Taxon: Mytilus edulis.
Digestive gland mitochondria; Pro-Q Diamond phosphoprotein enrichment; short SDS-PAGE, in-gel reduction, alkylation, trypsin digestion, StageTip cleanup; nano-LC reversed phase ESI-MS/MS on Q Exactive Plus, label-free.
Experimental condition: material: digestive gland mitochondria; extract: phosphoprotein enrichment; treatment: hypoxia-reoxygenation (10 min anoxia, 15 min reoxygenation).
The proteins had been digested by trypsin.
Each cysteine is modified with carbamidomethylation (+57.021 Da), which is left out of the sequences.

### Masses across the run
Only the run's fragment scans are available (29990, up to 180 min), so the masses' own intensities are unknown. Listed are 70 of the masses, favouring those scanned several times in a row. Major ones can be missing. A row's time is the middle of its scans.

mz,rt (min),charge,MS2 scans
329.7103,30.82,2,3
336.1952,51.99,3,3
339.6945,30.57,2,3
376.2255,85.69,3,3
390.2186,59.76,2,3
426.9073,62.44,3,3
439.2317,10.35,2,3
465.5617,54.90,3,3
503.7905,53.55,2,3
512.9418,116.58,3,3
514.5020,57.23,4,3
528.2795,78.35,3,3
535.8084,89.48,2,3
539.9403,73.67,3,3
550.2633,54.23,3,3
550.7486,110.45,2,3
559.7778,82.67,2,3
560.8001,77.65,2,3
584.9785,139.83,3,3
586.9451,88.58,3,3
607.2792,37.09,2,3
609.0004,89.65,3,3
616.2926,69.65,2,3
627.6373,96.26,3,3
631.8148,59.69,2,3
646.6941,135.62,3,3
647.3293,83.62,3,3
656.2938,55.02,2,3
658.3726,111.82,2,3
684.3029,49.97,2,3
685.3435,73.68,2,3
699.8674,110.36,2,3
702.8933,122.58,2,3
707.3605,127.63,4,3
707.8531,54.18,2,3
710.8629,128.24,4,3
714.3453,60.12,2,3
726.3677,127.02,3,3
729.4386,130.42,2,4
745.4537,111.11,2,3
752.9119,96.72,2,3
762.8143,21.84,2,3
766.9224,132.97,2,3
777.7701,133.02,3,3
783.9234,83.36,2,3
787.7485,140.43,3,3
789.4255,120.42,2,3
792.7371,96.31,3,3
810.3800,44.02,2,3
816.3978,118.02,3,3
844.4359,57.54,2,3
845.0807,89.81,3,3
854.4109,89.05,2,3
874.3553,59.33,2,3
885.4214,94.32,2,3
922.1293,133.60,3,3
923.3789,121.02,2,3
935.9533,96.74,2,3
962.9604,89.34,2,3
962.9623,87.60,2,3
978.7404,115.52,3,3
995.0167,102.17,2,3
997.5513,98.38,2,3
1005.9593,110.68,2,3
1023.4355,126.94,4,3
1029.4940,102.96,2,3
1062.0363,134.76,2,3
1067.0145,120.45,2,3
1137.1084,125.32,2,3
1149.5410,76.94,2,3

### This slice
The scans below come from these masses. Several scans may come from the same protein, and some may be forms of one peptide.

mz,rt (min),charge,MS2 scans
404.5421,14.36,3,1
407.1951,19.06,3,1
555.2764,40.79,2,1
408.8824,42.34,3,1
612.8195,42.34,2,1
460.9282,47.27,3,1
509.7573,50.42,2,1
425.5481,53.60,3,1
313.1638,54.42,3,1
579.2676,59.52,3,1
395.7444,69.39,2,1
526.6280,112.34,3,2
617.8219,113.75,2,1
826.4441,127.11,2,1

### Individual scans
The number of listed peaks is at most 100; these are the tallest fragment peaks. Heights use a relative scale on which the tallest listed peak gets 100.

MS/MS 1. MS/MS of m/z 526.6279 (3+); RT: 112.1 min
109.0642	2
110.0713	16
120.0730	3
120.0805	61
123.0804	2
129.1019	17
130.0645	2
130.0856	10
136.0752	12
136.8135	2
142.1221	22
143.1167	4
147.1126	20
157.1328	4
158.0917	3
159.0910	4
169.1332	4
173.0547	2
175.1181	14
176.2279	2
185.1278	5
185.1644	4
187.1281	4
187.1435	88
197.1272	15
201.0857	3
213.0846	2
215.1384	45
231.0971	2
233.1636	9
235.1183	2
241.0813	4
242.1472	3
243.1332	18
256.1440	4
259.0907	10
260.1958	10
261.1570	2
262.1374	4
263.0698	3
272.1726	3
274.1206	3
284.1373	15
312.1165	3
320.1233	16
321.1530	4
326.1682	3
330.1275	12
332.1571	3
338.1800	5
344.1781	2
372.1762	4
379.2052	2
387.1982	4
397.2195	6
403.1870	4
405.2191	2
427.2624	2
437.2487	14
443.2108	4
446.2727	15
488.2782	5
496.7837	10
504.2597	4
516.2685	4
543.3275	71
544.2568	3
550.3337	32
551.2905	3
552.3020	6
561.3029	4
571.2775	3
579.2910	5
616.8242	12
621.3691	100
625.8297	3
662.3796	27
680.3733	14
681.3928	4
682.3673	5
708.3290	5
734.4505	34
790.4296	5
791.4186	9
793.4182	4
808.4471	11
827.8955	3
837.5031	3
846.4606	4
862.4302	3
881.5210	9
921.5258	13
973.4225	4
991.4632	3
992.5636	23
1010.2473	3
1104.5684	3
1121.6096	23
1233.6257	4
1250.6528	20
Fragment matches:
- 110.0713: Imm-H
- 129.1019: y1-H2O
- 130.0856: y1-NH3
- 147.1126: y1
- 157.1328: internal AL-CO
- 159.0910: Imm-W
- 185.1278: internal AL
- 187.1435: a2
- 197.1272: b2-H2O
- 201.0857: internal EA
- 215.1384: b2
- 231.0971: internal EE-CO
- 235.1183: internal HP
- 241.0813: internal EE-H2O
- 242.1472: internal LQ
- 243.1332: internal IE
- 256.1440: internal PW-CO
- 259.0907: internal EE
- 260.1958: y2
- 272.1726: y4^2
- 284.1373: internal PW
- 312.1165: internal EEA-H2O
- 326.1682: internal TIE-H2O
- 330.1275: internal EEA
- 344.1781: internal TIE
- 372.1762: internal IEE
- 379.2052: internal LQH
- 397.2195: internal PWI
- 443.2108: internal IEEA
- 446.2727: y3
- 488.2782: y8-NH3^2
- 496.7837: y8^2
- 543.3275: y4
- 552.3020: y9-H2O^2
- 561.3029: y9^2
- 616.8242: y10-H2O^2
- 625.8297: y10^2
- 682.3673: y11^2
- 791.4186: y6-NH3
- 808.4471: y6
- 921.5258: y7
- 992.5636: y8
- 1104.5684: y9-NH3
- 1121.6096: y9
- 1233.6257: y10-NH3
- 1250.6528: y10
ID: ITIEEALQHPWIK (99%)

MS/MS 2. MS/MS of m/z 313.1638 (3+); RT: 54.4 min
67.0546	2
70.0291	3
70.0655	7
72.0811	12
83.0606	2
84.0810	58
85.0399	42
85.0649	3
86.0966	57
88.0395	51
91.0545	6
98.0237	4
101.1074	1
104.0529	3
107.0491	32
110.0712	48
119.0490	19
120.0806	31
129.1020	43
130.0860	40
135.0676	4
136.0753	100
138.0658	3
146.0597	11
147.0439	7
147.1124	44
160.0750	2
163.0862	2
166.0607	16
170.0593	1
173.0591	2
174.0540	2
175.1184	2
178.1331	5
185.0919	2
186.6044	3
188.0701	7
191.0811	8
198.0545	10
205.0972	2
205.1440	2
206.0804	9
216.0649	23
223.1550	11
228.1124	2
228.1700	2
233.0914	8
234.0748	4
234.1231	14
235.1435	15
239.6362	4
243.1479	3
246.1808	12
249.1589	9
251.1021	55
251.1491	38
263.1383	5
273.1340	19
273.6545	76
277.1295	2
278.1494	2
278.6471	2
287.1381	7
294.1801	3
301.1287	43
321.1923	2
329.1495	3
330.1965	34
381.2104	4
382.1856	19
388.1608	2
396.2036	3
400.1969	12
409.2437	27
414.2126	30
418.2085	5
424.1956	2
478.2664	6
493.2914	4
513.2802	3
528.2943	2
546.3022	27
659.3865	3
Fragment matches:
- 72.0811: Imm-V
- 84.0810: Imm-K-NH3
- 86.0966: Imm-L/I
- 88.0395: a1
- 101.1074: Imm-K
- 110.0712: Imm-H
- 129.1020: y1-H2O
- 130.0860: y1-NH3
- 136.0753: Imm-Y
- 147.1124: y1
- 223.1550: internal LH-CO
- 228.1700: y2-H2O
- 235.1435: internal YV-CO
- 246.1808: y2
- 251.1021: a2
- 251.1491: internal LH
- 263.1383: internal YV
- 273.1340: internal HY-CO
- 273.6545: y4^2
- 301.1287: internal HY
- 330.1965: y5^2
- 400.1969: internal HYV
- 409.2437: y3
- 414.2126: internal YLH
- 513.2802: internal LHYV
- 528.2943: y4-H2O
- 546.3022: y4
- 659.3865: y5
ID: DYLHYVK (99%)

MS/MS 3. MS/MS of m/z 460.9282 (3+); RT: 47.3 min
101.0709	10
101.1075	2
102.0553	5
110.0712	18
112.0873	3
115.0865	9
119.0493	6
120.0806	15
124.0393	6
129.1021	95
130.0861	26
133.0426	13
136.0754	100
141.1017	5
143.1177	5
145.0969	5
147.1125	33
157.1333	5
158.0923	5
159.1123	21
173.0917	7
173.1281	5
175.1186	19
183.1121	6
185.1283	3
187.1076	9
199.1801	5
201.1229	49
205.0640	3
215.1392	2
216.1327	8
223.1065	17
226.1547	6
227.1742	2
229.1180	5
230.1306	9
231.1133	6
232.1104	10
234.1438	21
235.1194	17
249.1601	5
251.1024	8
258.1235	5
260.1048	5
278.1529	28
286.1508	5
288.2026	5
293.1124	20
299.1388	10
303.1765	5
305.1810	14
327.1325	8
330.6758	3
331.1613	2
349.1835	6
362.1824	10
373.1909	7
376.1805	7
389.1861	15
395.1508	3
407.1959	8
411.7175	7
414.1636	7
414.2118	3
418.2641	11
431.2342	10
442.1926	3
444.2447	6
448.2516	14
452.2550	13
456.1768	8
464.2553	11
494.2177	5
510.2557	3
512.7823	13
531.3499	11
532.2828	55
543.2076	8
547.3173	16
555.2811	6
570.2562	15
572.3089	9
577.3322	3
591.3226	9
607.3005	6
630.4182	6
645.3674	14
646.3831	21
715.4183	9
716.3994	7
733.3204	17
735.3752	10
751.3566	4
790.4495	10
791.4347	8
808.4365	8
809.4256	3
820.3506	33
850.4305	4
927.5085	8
Fragment matches:
- 101.1075: Imm-K
- 110.0712: Imm-H
- 129.1021: y1-H2O
- 130.0861: y1-NH3
- 133.0426: Imm-C(cam)
- 147.1125: y1
- 201.1229: a2
- 216.1327: y2-H2O
- 229.1180: b2
- 234.1438: y2
- 305.1810: y3
- 373.1909: internal CVL
- 376.1805: b6^2
- 395.1508: internal PHC
- 418.2641: y4
- 464.2553: y8^2
- 494.2177: internal PHCV
- 512.7823: y9^2
- 531.3499: y5
- 591.3226: b5
- 607.3005: internal PHCVL
- 630.4182: y6
- 751.3566: b6
- 790.4495: y7
- 850.4305: b7
- 927.5085: y8
ID: DLKPHCVLLASK (99%)

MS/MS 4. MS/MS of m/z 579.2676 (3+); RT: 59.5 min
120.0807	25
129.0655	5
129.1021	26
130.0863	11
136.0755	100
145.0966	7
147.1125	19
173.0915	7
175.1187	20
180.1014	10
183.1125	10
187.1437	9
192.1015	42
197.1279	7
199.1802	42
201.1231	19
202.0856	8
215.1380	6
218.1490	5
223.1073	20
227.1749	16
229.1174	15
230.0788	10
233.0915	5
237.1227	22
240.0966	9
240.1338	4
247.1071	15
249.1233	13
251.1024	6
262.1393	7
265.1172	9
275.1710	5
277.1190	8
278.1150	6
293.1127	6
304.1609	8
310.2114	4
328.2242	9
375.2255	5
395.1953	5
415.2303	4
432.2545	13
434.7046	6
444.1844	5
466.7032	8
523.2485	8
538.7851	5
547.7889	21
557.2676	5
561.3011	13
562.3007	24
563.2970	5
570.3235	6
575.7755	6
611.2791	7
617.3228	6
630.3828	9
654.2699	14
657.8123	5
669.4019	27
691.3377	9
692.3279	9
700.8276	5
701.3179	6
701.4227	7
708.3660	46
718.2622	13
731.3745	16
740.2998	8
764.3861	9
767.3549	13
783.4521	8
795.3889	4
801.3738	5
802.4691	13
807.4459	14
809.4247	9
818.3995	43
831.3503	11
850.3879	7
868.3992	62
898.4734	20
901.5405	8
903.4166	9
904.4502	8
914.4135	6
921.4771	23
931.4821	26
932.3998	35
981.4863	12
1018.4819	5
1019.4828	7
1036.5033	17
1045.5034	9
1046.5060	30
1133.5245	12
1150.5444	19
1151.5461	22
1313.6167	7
Fragment matches:
- 120.0807: Imm-F
- 136.0755: Imm-Y
- 175.1187: y1
- 237.1227: a2
- 247.1071: b2-H2O
- 265.1172: b2
- 304.1609: y2
- 415.2303: y3-NH3
- 432.2545: y3
- 561.3011: y4
- 575.7755: y9^2
- 691.3377: y5-NH3
- 700.8276: y11^2
- 708.3660: y5
- 868.3992: precursor^2
- 904.4502: y7-NH3
- 921.4771: y7
- 1018.4819: y8-H2O
- 1019.4828: y8-NH3
- 1036.5033: y8
- 1133.5245: y9-NH3
- 1150.5444: y9
- 1151.5461: y9 13C
- 1313.6167: y10
ID: YTASYNDNVFEKER (99%)

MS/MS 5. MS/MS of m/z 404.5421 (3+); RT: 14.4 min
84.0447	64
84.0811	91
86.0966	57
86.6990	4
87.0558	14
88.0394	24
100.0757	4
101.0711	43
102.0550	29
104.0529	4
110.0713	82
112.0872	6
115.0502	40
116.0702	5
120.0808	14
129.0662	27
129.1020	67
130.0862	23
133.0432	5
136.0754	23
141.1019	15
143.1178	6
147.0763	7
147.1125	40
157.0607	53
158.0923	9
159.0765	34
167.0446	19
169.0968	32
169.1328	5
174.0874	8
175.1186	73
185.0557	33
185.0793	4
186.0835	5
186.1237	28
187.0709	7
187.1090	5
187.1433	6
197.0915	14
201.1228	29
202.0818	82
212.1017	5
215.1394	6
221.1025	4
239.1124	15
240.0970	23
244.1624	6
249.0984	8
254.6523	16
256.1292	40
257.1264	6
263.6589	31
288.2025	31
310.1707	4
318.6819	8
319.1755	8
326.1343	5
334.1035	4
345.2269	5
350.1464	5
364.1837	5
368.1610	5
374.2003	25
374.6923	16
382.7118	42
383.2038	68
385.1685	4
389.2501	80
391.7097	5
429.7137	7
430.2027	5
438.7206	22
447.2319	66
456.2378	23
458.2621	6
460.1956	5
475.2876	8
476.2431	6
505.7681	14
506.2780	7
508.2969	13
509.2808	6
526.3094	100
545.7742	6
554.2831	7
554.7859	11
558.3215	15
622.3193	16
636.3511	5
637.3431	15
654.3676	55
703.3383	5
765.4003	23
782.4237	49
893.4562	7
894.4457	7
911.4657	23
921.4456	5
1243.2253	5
Fragment matches:
- 84.0447: Imm-E-H2O
- 86.0966: Imm-L/I
- 87.0558: Imm-N
- 101.0711: Imm-Q
- 102.0550: Imm-E
- 110.0713: Imm-H
- 112.0872: Imm-R-NH3
- 158.0923: y1-NH3
- 174.0874: a2
- 175.1186: y1
- 185.0557: b2-NH3
- 186.1237: y3-H2O^2
- 187.1433: internal TL-CO
- 202.0818: b2
- 215.1394: internal TL
- 221.1025: internal HT-H2O
- 239.1124: internal HT
- 254.6523: y4-H2O^2
- 257.1264: internal QQ
- 263.6589: y4^2
- 288.2025: y2
- 318.6819: y5-H2O^2
- 319.1755: y5-NH3^2
- 382.7118: y6-H2O^2
- 383.2038: y6-NH3^2
- 389.2501: y3
- 447.2319: y7-H2O^2
- 456.2378: y7^2
- 505.7681: y8^2
- 508.2969: y4-H2O
- 509.2808: y4-NH3
- 526.3094: y4
- 554.2831: y9-NH3^2
- 636.3511: y5-H2O
- 637.3431: y5-NH3
- 654.3676: y5
- 765.4003: y6-NH3
- 782.4237: y6
- 893.4562: y7-H2O
- 894.4457: y7-NH3
- 911.4657: y7
ID: SNVEQQHTLR (99%)

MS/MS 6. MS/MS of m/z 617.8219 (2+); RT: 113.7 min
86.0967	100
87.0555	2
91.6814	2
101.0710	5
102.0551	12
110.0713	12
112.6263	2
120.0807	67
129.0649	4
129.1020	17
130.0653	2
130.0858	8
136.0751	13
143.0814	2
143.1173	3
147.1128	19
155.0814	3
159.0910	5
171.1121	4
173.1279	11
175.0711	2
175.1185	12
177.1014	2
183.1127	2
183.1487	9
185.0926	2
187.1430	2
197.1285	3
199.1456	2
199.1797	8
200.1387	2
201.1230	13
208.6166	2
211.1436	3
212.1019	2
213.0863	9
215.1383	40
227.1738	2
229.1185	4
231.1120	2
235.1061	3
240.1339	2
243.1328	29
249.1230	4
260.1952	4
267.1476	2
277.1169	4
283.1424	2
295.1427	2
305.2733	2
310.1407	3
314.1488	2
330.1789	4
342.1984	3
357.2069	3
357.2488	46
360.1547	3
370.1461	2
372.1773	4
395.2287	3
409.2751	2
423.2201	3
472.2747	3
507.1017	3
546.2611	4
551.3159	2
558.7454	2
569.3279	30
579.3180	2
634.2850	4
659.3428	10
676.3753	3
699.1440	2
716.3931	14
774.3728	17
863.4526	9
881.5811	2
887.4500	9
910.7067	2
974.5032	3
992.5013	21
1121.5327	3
Fragment matches:
- 86.0967: Imm-L/I
- 102.0551: Imm-E
- 120.0807: Imm-F
- 129.1020: y1-H2O
- 130.0858: y1-NH3
- 147.1128: y1
- 183.1487: internal PL-CO
- 185.0926: internal PD-CO
- 211.1436: internal PL
- 213.0863: internal PD
- 215.1383: a2
- 243.1328: b2
- 249.1230: internal EF-CO
- 260.1952: y2
- 267.1476: internal FF-CO
- 277.1169: internal EF
- 295.1427: internal FF
- 310.1407: internal PDP
- 357.2488: y3
- 360.1547: internal FPD
- 372.1773: b3
- 423.2201: internal PDPL
- 472.2747: y4
- 551.3159: y5-H2O
- 569.3279: y5
- 716.3931: y6
- 863.4526: y7
- 974.5032: y8-H2O
- 992.5013: y8
- 1121.5327: y9
ID: LEEFFPDPLK (99%)

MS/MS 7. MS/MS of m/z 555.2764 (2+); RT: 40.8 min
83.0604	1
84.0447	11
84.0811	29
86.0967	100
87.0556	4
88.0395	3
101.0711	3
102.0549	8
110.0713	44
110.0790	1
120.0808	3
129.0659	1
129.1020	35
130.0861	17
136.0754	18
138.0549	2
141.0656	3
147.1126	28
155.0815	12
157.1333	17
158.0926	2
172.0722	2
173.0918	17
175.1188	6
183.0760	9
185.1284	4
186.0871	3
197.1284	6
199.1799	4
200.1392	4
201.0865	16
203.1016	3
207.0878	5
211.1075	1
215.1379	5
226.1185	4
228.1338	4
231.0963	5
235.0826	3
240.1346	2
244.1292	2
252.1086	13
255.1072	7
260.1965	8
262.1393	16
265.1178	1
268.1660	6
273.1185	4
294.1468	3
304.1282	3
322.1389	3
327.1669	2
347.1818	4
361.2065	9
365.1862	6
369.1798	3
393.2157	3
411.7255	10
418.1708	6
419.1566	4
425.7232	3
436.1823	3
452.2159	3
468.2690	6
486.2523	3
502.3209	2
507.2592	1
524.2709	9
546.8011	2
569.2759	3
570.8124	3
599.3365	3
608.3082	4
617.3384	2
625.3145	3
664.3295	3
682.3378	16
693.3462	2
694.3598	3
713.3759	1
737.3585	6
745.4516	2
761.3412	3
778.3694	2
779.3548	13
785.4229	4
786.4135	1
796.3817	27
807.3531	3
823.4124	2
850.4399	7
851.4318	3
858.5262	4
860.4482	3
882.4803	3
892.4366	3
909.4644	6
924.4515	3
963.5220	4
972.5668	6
Fragment matches:
- 84.0447: Imm-E-H2O
- 84.0811: Imm-K-NH3
- 86.0967: Imm-L/I
- 87.0556: Imm-N
- 88.0395: Imm-D
- 102.0549: a1
- 129.1020: y1-H2O
- 130.0861: y1-NH3
- 136.0754: Imm-Y
- 147.1126: y1
- 157.1333: internal AI-CO
- 172.0722: internal NG
- 173.0918: a2
- 183.0760: b2-H2O
- 185.1284: internal AI
- 200.1392: internal IN-CO
- 201.0865: b2
- 228.1338: internal IN
- 244.1292: y2-H2O
- 255.1072: internal NGT-H2O
- 262.1393: y2
- 265.1178: internal TY
- 273.1185: internal NGT
- 304.1282: internal GTY-H2O
- 322.1389: internal GTY
- 361.2065: y3
- 436.1823: internal NGTY
- 524.2709: y4
- 625.3145: y5
- 664.3295: y6-H2O
- 682.3378: y6
- 778.3694: y7-H2O
- 779.3548: y7-NH3
- 796.3817: y7
- 892.4366: y8-NH3
- 909.4644: y8
ID: EAINGTYVDK (99%)

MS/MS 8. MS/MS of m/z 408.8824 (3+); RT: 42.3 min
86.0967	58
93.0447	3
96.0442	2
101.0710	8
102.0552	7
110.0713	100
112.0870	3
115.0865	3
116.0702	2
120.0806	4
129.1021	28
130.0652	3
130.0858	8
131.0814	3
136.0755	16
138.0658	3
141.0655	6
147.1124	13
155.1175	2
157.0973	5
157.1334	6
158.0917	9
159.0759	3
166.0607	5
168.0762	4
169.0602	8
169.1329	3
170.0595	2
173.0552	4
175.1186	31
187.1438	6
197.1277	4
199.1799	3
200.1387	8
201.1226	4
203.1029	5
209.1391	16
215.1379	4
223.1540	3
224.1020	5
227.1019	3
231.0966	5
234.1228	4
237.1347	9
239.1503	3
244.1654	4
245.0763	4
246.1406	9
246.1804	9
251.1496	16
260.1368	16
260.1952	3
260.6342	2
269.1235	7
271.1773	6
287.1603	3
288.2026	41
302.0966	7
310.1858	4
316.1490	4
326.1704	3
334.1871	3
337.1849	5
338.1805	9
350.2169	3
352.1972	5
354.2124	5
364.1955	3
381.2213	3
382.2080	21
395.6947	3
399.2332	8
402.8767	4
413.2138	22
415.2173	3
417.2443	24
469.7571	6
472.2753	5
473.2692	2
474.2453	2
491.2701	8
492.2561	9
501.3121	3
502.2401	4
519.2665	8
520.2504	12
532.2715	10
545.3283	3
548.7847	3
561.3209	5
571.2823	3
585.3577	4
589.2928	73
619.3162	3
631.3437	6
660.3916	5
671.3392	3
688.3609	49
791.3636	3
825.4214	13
Fragment matches:
- 86.0967: Imm-L/I
- 101.0710: a1
- 102.0552: Imm-E
- 110.0713: Imm-H
- 112.0870: Imm-R-NH3
- 129.1021: internal VG-CO
- 131.0814: internal GT-CO
- 141.0655: internal GT-H2O
- 157.0973: internal VG
- 158.0917: a2
- 159.0759: internal GT
- 168.0762: b2-H2O
- 169.0602: b2-NH3
- 173.0552: internal GD
- 175.1186: y1
- 187.1438: internal TL-CO
- 197.1277: internal TL-H2O
- 209.1391: internal HV-CO
- 215.1379: internal TL
- 223.1540: internal LH-CO
- 237.1347: internal HV
- 245.0763: internal DE
- 251.1496: internal LH
- 260.1368: b5-H2O^2
- 269.1235: b3-H2O
- 271.1773: y2-NH3
- 288.2026: y2
- 302.0966: internal GDE
- 334.1871: internal TLH-H2O
- 338.1805: b7-H2O^2
- 350.2169: internal LHV
- 352.1972: internal TLH
- 382.2080: b4-H2O
- 395.6947: b8-H2O^2
- 399.2332: y3-H2O
- 402.8767: precursor-H2O^3
- 413.2138: y7^2
- 417.2443: y3
- 469.7571: y8^2
- 519.2665: b5-H2O
- 520.2504: b5-NH3
- 532.2715: y4
- 548.7847: y10^2
- 571.2823: y5-H2O
- 589.2928: y5
- 619.3162: b6-NH3
- 671.3392: y6-NH3
- 688.3609: y6
- 791.3636: b8-NH3
- 825.4214: y7
ID: QGTLHVGDEIR (99%)

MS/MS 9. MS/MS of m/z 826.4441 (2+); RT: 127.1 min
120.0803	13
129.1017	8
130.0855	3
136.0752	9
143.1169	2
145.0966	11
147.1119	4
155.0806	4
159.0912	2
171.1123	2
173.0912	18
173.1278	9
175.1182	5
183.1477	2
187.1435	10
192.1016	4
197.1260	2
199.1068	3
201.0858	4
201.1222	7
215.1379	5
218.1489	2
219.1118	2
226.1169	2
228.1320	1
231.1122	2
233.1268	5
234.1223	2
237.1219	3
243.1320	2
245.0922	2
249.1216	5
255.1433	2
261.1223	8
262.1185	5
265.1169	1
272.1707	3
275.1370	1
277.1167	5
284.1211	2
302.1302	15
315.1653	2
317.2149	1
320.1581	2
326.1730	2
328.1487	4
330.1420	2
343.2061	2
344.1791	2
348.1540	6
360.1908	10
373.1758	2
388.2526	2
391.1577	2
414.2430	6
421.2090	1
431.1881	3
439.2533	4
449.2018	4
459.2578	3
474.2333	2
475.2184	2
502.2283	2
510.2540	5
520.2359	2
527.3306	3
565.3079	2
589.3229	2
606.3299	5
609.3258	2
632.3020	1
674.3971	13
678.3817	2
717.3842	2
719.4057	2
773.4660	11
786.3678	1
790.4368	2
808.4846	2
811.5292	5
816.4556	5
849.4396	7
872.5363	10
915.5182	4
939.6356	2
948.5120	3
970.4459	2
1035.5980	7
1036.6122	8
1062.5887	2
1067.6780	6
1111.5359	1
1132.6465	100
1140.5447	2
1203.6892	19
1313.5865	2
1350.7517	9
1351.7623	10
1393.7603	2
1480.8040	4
Fragment matches:
- 120.0803: Imm-F
- 136.0752: Imm-Y
- 145.0966: a2
- 155.0806: b2-H2O
- 173.0912: b2
- 175.1182: y1
- 201.0858: internal AE
- 219.1118: internal FA
- 233.1268: internal PY-CO
- 249.1216: internal EF-CO
- 255.1433: y2-NH3
- 261.1223: internal PY
- 272.1707: y2
- 277.1167: internal EF
- 284.1211: b3-H2O
- 302.1302: b3
- 330.1420: internal AEF-H2O
- 343.2061: y3
- 348.1540: internal AEF
- 360.1908: internal PYV
- 414.2430: y4
- 421.2090: a4
- 431.1881: b4-H2O
- 449.2018: b4
- 459.2578: internal PYVV
- 502.2283: b5-H2O
- 520.2359: b5
- 527.3306: y5
- 606.3299: internal PYVVF
- 674.3971: y6
- 719.4057: internal PYVVFI
- 773.4660: y7
- 872.5363: y8
- 1035.5980: y9
- 1132.6465: y10
- 1203.6892: y11
- 1350.7517: y12
- 1351.7623: y12 13C
ID: TAEFAPYVVFIAAPR (99%)

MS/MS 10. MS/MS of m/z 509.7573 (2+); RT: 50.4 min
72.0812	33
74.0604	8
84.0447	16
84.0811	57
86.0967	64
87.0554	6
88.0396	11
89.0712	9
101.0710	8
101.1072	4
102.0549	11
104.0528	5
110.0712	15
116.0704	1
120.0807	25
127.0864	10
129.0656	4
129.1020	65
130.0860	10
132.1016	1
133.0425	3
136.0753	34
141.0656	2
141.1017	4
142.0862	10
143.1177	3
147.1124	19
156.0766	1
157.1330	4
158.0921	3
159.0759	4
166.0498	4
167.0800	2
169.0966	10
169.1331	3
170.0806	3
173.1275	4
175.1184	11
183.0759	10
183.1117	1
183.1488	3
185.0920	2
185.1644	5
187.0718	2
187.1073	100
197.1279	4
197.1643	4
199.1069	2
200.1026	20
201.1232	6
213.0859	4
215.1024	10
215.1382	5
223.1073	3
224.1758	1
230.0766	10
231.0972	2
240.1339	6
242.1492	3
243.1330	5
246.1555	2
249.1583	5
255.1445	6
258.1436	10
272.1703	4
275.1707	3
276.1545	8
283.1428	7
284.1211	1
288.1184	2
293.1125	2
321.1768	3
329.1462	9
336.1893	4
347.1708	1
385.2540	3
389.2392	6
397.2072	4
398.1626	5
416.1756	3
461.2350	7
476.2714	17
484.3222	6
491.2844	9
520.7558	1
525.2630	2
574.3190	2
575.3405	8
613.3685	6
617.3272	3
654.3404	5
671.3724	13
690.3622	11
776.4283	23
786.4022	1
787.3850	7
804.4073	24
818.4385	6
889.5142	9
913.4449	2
Fragment matches:
- 72.0812: Imm-V
- 84.0447: Imm-E-H2O
- 84.0811: Imm-K-NH3
- 86.0967: Imm-L/I
- 87.0554: Imm-N
- 88.0396: a1
- 101.1072: Imm-K
- 102.0549: Imm-E
- 129.1020: y1-H2O
- 130.0860: y1-NH3
- 147.1124: y1
- 187.1073: a2
- 215.1024: b2
- 258.1436: y2-H2O
- 276.1545: y2
- 329.1462: b3
- 389.2392: y3
- 416.1756: internal NDVS
- 476.2714: y4
- 575.3405: y5
- 690.3622: y6
- 786.4022: y7-H2O
- 787.3850: y7-NH3
- 804.4073: y7
ID: DVNDVSLEK (99%)

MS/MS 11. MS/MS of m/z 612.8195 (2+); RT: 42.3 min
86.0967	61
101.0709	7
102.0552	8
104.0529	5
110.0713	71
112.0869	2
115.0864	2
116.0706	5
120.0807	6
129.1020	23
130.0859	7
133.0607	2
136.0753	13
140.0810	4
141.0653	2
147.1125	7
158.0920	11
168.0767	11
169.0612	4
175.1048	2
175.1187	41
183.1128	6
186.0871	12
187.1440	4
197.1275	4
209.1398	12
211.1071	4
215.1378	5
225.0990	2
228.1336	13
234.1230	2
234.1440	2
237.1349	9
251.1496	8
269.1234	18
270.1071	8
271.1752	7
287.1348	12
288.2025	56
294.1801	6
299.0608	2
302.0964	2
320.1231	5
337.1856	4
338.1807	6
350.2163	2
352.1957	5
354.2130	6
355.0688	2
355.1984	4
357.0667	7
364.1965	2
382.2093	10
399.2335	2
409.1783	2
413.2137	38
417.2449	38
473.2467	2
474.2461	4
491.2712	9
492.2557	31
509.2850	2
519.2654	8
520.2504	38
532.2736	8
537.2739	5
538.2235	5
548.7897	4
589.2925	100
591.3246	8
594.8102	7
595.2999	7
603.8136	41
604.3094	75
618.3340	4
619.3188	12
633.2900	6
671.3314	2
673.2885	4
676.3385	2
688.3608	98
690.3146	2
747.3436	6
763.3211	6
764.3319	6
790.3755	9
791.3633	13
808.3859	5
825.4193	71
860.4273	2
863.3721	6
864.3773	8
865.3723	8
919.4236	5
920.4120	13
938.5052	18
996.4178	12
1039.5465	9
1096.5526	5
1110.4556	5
Same neutral mass as scan 8, at another charge and at about the same time. The peaks in common include that scan's y2, y3, y4, y5, y6, y7, y7^2 and y10^2.
Fragment matches:
- 86.0967: Imm-L/I
- 101.0709: a1
- 102.0552: Imm-E
- 110.0713: Imm-H
- 112.0869: Imm-R-NH3
- 158.0920: a2
- 168.0767: b2-H2O
- 169.0612: b2-NH3
- 175.1187: y1
- 186.0871: b2
- 187.1440: internal TL-CO
- 197.1275: internal TL-H2O
- 209.1398: internal HV-CO
- 215.1378: internal TL
- 237.1349: internal HV
- 251.1496: internal LH
- 269.1234: b3-H2O
- 270.1071: b3-NH3
- 271.1752: y2-NH3
- 287.1348: b3
- 288.2025: y2
- 302.0964: internal GDE
- 338.1807: b7-H2O^2
- 350.2163: internal LHV
- 352.1957: internal TLH
- 382.2093: b4-H2O
- 399.2335: y3-H2O
- 413.2137: y7^2
- 417.2449: y3
- 509.2850: a5
- 519.2654: b5-H2O
- 520.2504: b5-NH3
- 532.2736: y4
- 537.2739: b5
- 548.7897: y10^2
- 589.2925: y5
- 603.8136: precursor-H2O^2
- 604.3094: precursor-NH3^2
- 618.3340: b6-H2O
- 619.3188: b6-NH3
- 671.3314: y6-NH3
- 676.3385: b7-NH3
- 688.3608: y6
- 790.3755: b8-H2O
- 791.3633: b8-NH3
- 808.3859: b8
- 825.4193: y7
- 919.4236: b9-H2O
- 920.4120: b9-NH3
- 938.5052: y8
- 1039.5465: y9
ID: QGTLHVGDEIR (99%)

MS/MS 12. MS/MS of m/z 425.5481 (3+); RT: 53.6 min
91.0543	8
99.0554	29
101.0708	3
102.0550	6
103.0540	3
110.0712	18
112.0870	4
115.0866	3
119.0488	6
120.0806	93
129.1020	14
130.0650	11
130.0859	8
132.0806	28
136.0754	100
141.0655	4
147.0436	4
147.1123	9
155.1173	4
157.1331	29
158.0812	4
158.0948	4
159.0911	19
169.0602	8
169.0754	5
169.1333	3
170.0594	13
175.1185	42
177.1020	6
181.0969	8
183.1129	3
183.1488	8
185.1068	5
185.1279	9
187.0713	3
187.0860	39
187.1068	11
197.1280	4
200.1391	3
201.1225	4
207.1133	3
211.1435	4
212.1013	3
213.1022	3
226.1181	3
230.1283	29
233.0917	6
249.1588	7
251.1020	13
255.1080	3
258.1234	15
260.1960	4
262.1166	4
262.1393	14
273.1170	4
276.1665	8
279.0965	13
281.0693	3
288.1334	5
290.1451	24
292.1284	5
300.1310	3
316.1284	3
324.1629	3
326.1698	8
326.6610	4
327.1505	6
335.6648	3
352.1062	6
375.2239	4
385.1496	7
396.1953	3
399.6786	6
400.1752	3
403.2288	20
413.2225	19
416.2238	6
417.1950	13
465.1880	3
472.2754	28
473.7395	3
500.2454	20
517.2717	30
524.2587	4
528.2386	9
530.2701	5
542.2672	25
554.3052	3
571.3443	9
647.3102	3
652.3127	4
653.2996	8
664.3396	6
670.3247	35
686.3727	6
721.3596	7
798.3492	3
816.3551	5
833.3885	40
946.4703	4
Fragment matches:
- 101.0708: Imm-Q
- 102.0550: Imm-E
- 110.0712: Imm-H
- 112.0870: Imm-R-NH3
- 136.0754: Imm-Y
- 158.0948: y1-NH3
- 159.0911: Imm-W
- 175.1185: y1
- 207.1133: y3^2
- 230.1283: a2
- 258.1234: b2
- 276.1665: y2
- 326.6610: y5-H2O^2
- 327.1505: y5-NH3^2
- 335.6648: y5^2
- 396.1953: y3-NH3
- 413.2225: y3
- 417.1950: y6^2
- 473.7395: y7^2
- 524.2587: y4-H2O
- 542.2672: y4
- 652.3127: y5-H2O
- 653.2996: y5-NH3
- 670.3247: y5
- 816.3551: y6-NH3
- 833.3885: y6
- 946.4703: y7
ID: AWALYQEHTR (99%)

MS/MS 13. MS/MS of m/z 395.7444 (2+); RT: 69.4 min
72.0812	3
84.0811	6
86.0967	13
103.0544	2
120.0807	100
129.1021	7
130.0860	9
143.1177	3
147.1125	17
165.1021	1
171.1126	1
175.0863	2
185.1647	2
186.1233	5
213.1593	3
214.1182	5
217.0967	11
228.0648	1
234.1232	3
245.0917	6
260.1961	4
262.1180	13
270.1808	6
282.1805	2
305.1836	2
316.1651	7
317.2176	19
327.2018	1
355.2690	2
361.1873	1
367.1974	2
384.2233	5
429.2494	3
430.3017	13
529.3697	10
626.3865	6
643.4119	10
Fragment matches:
- 72.0812: Imm-V
- 84.0811: Imm-K-NH3
- 86.0967: Imm-L/I
- 120.0807: Imm-F
- 129.1021: y1-H2O
- 130.0860: y1-NH3
- 143.1177: internal IG-CO
- 147.1125: y1
- 171.1126: internal IG
- 185.1647: internal VI-CO
- 186.1233: internal NV-CO
- 213.1593: internal VI
- 214.1182: internal NV
- 234.1232: a2
- 245.0917: b2-NH3
- 260.1961: y2
- 262.1180: b2
- 270.1808: internal VIG
- 317.2176: y3
- 327.2018: internal NVI
- 361.1873: b3
- 384.2233: internal NVIG
- 430.3017: y4
- 529.3697: y5
- 626.3865: y6-NH3
- 643.4119: y6
ID: FNVIGIK (99%)

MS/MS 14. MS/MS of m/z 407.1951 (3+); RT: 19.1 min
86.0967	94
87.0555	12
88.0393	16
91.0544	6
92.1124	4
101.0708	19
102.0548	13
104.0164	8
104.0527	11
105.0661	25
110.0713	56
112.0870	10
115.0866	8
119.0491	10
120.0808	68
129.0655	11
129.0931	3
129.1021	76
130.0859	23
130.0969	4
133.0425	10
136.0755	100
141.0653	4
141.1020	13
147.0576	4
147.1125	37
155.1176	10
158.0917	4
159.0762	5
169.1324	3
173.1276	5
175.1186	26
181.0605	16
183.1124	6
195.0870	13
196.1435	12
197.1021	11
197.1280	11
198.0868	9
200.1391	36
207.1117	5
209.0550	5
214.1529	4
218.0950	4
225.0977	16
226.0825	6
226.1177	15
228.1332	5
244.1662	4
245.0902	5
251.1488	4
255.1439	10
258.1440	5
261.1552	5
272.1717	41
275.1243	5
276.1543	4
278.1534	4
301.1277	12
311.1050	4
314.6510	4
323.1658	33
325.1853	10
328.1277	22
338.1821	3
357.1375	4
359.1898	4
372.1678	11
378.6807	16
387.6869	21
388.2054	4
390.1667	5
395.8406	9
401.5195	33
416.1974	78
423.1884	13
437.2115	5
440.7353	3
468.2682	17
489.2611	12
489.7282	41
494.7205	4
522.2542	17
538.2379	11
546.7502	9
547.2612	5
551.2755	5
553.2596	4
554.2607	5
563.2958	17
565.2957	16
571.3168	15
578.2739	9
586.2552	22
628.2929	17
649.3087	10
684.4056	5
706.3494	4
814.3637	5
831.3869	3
Fragment matches: no assignments
ID: unassigned

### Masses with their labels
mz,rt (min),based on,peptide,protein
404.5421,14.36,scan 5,SNVEQQHTLR,Uncharacterized protein (A0A8S3U866)
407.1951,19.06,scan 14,unknown,-
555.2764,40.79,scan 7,EAINGTYVDK,Small ribosomal subunit protein uS17 (A0A8S3QVD1)
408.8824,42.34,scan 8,QGTLHVGDEIR,Peripheral plasma membrane protein CASK (A0A8S3TPR1)
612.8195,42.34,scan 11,QGTLHVGDEIR,Peripheral plasma membrane protein CASK (A0A8S3TPR1)
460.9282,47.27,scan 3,DLKPHCVLLASK,Peripheral plasma membrane protein CASK (A0A8S3TPR1)
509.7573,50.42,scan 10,DVNDVSLEK,Peripheral plasma membrane protein CASK (A0A8S3TPR1)
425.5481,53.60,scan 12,AWALYQEHTR,Uncharacterized protein (A0A8S3U866)
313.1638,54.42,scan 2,DYLHYVK,Small ribosomal subunit protein uS17 (A0A8S3QVD1)
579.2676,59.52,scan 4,YTASYNDNVFEKER,peptidylprolyl isomerase (A0A8S3RIT4)
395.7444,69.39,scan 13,FNVIGIK,Small ribosomal subunit protein uS17 (A0A8S3QVD1)
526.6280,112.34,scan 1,ITIEEALQHPWIK,Peripheral plasma membrane protein CASK (A0A8S3TPR1)
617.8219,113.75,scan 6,LEEFFPDPLK,CYP46A1 (A0A8S3Q2Y9)
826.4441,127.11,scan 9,TAEFAPYVVFIAAPR,Peripheral plasma membrane protein CASK (A0A8S3TPR1)

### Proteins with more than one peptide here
- Scans 1, 3, 8, 9, 10 and 11: 5 peptides of Peripheral plasma membrane protein CASK (MEDL_45082, A0A8S3TPR1). These scans cover residues 189-200, 312-324, 567-577, 801-815 and 827-835 of its 887 residues.
- Scans 2, 7 and 13: 3 peptides of Small ribosomal subunit protein uS17 (MEDL_13170, A0A8S3QVD1). These scans cover residues 44-53, 86-92 and 135-141 of its 202 residues.
- Scans 5 and 12: 2 peptides of Uncharacterized protein (MEDL_54188, A0A8S3U866). These scans cover residues 35-44 and 97-106 of its 265 residues.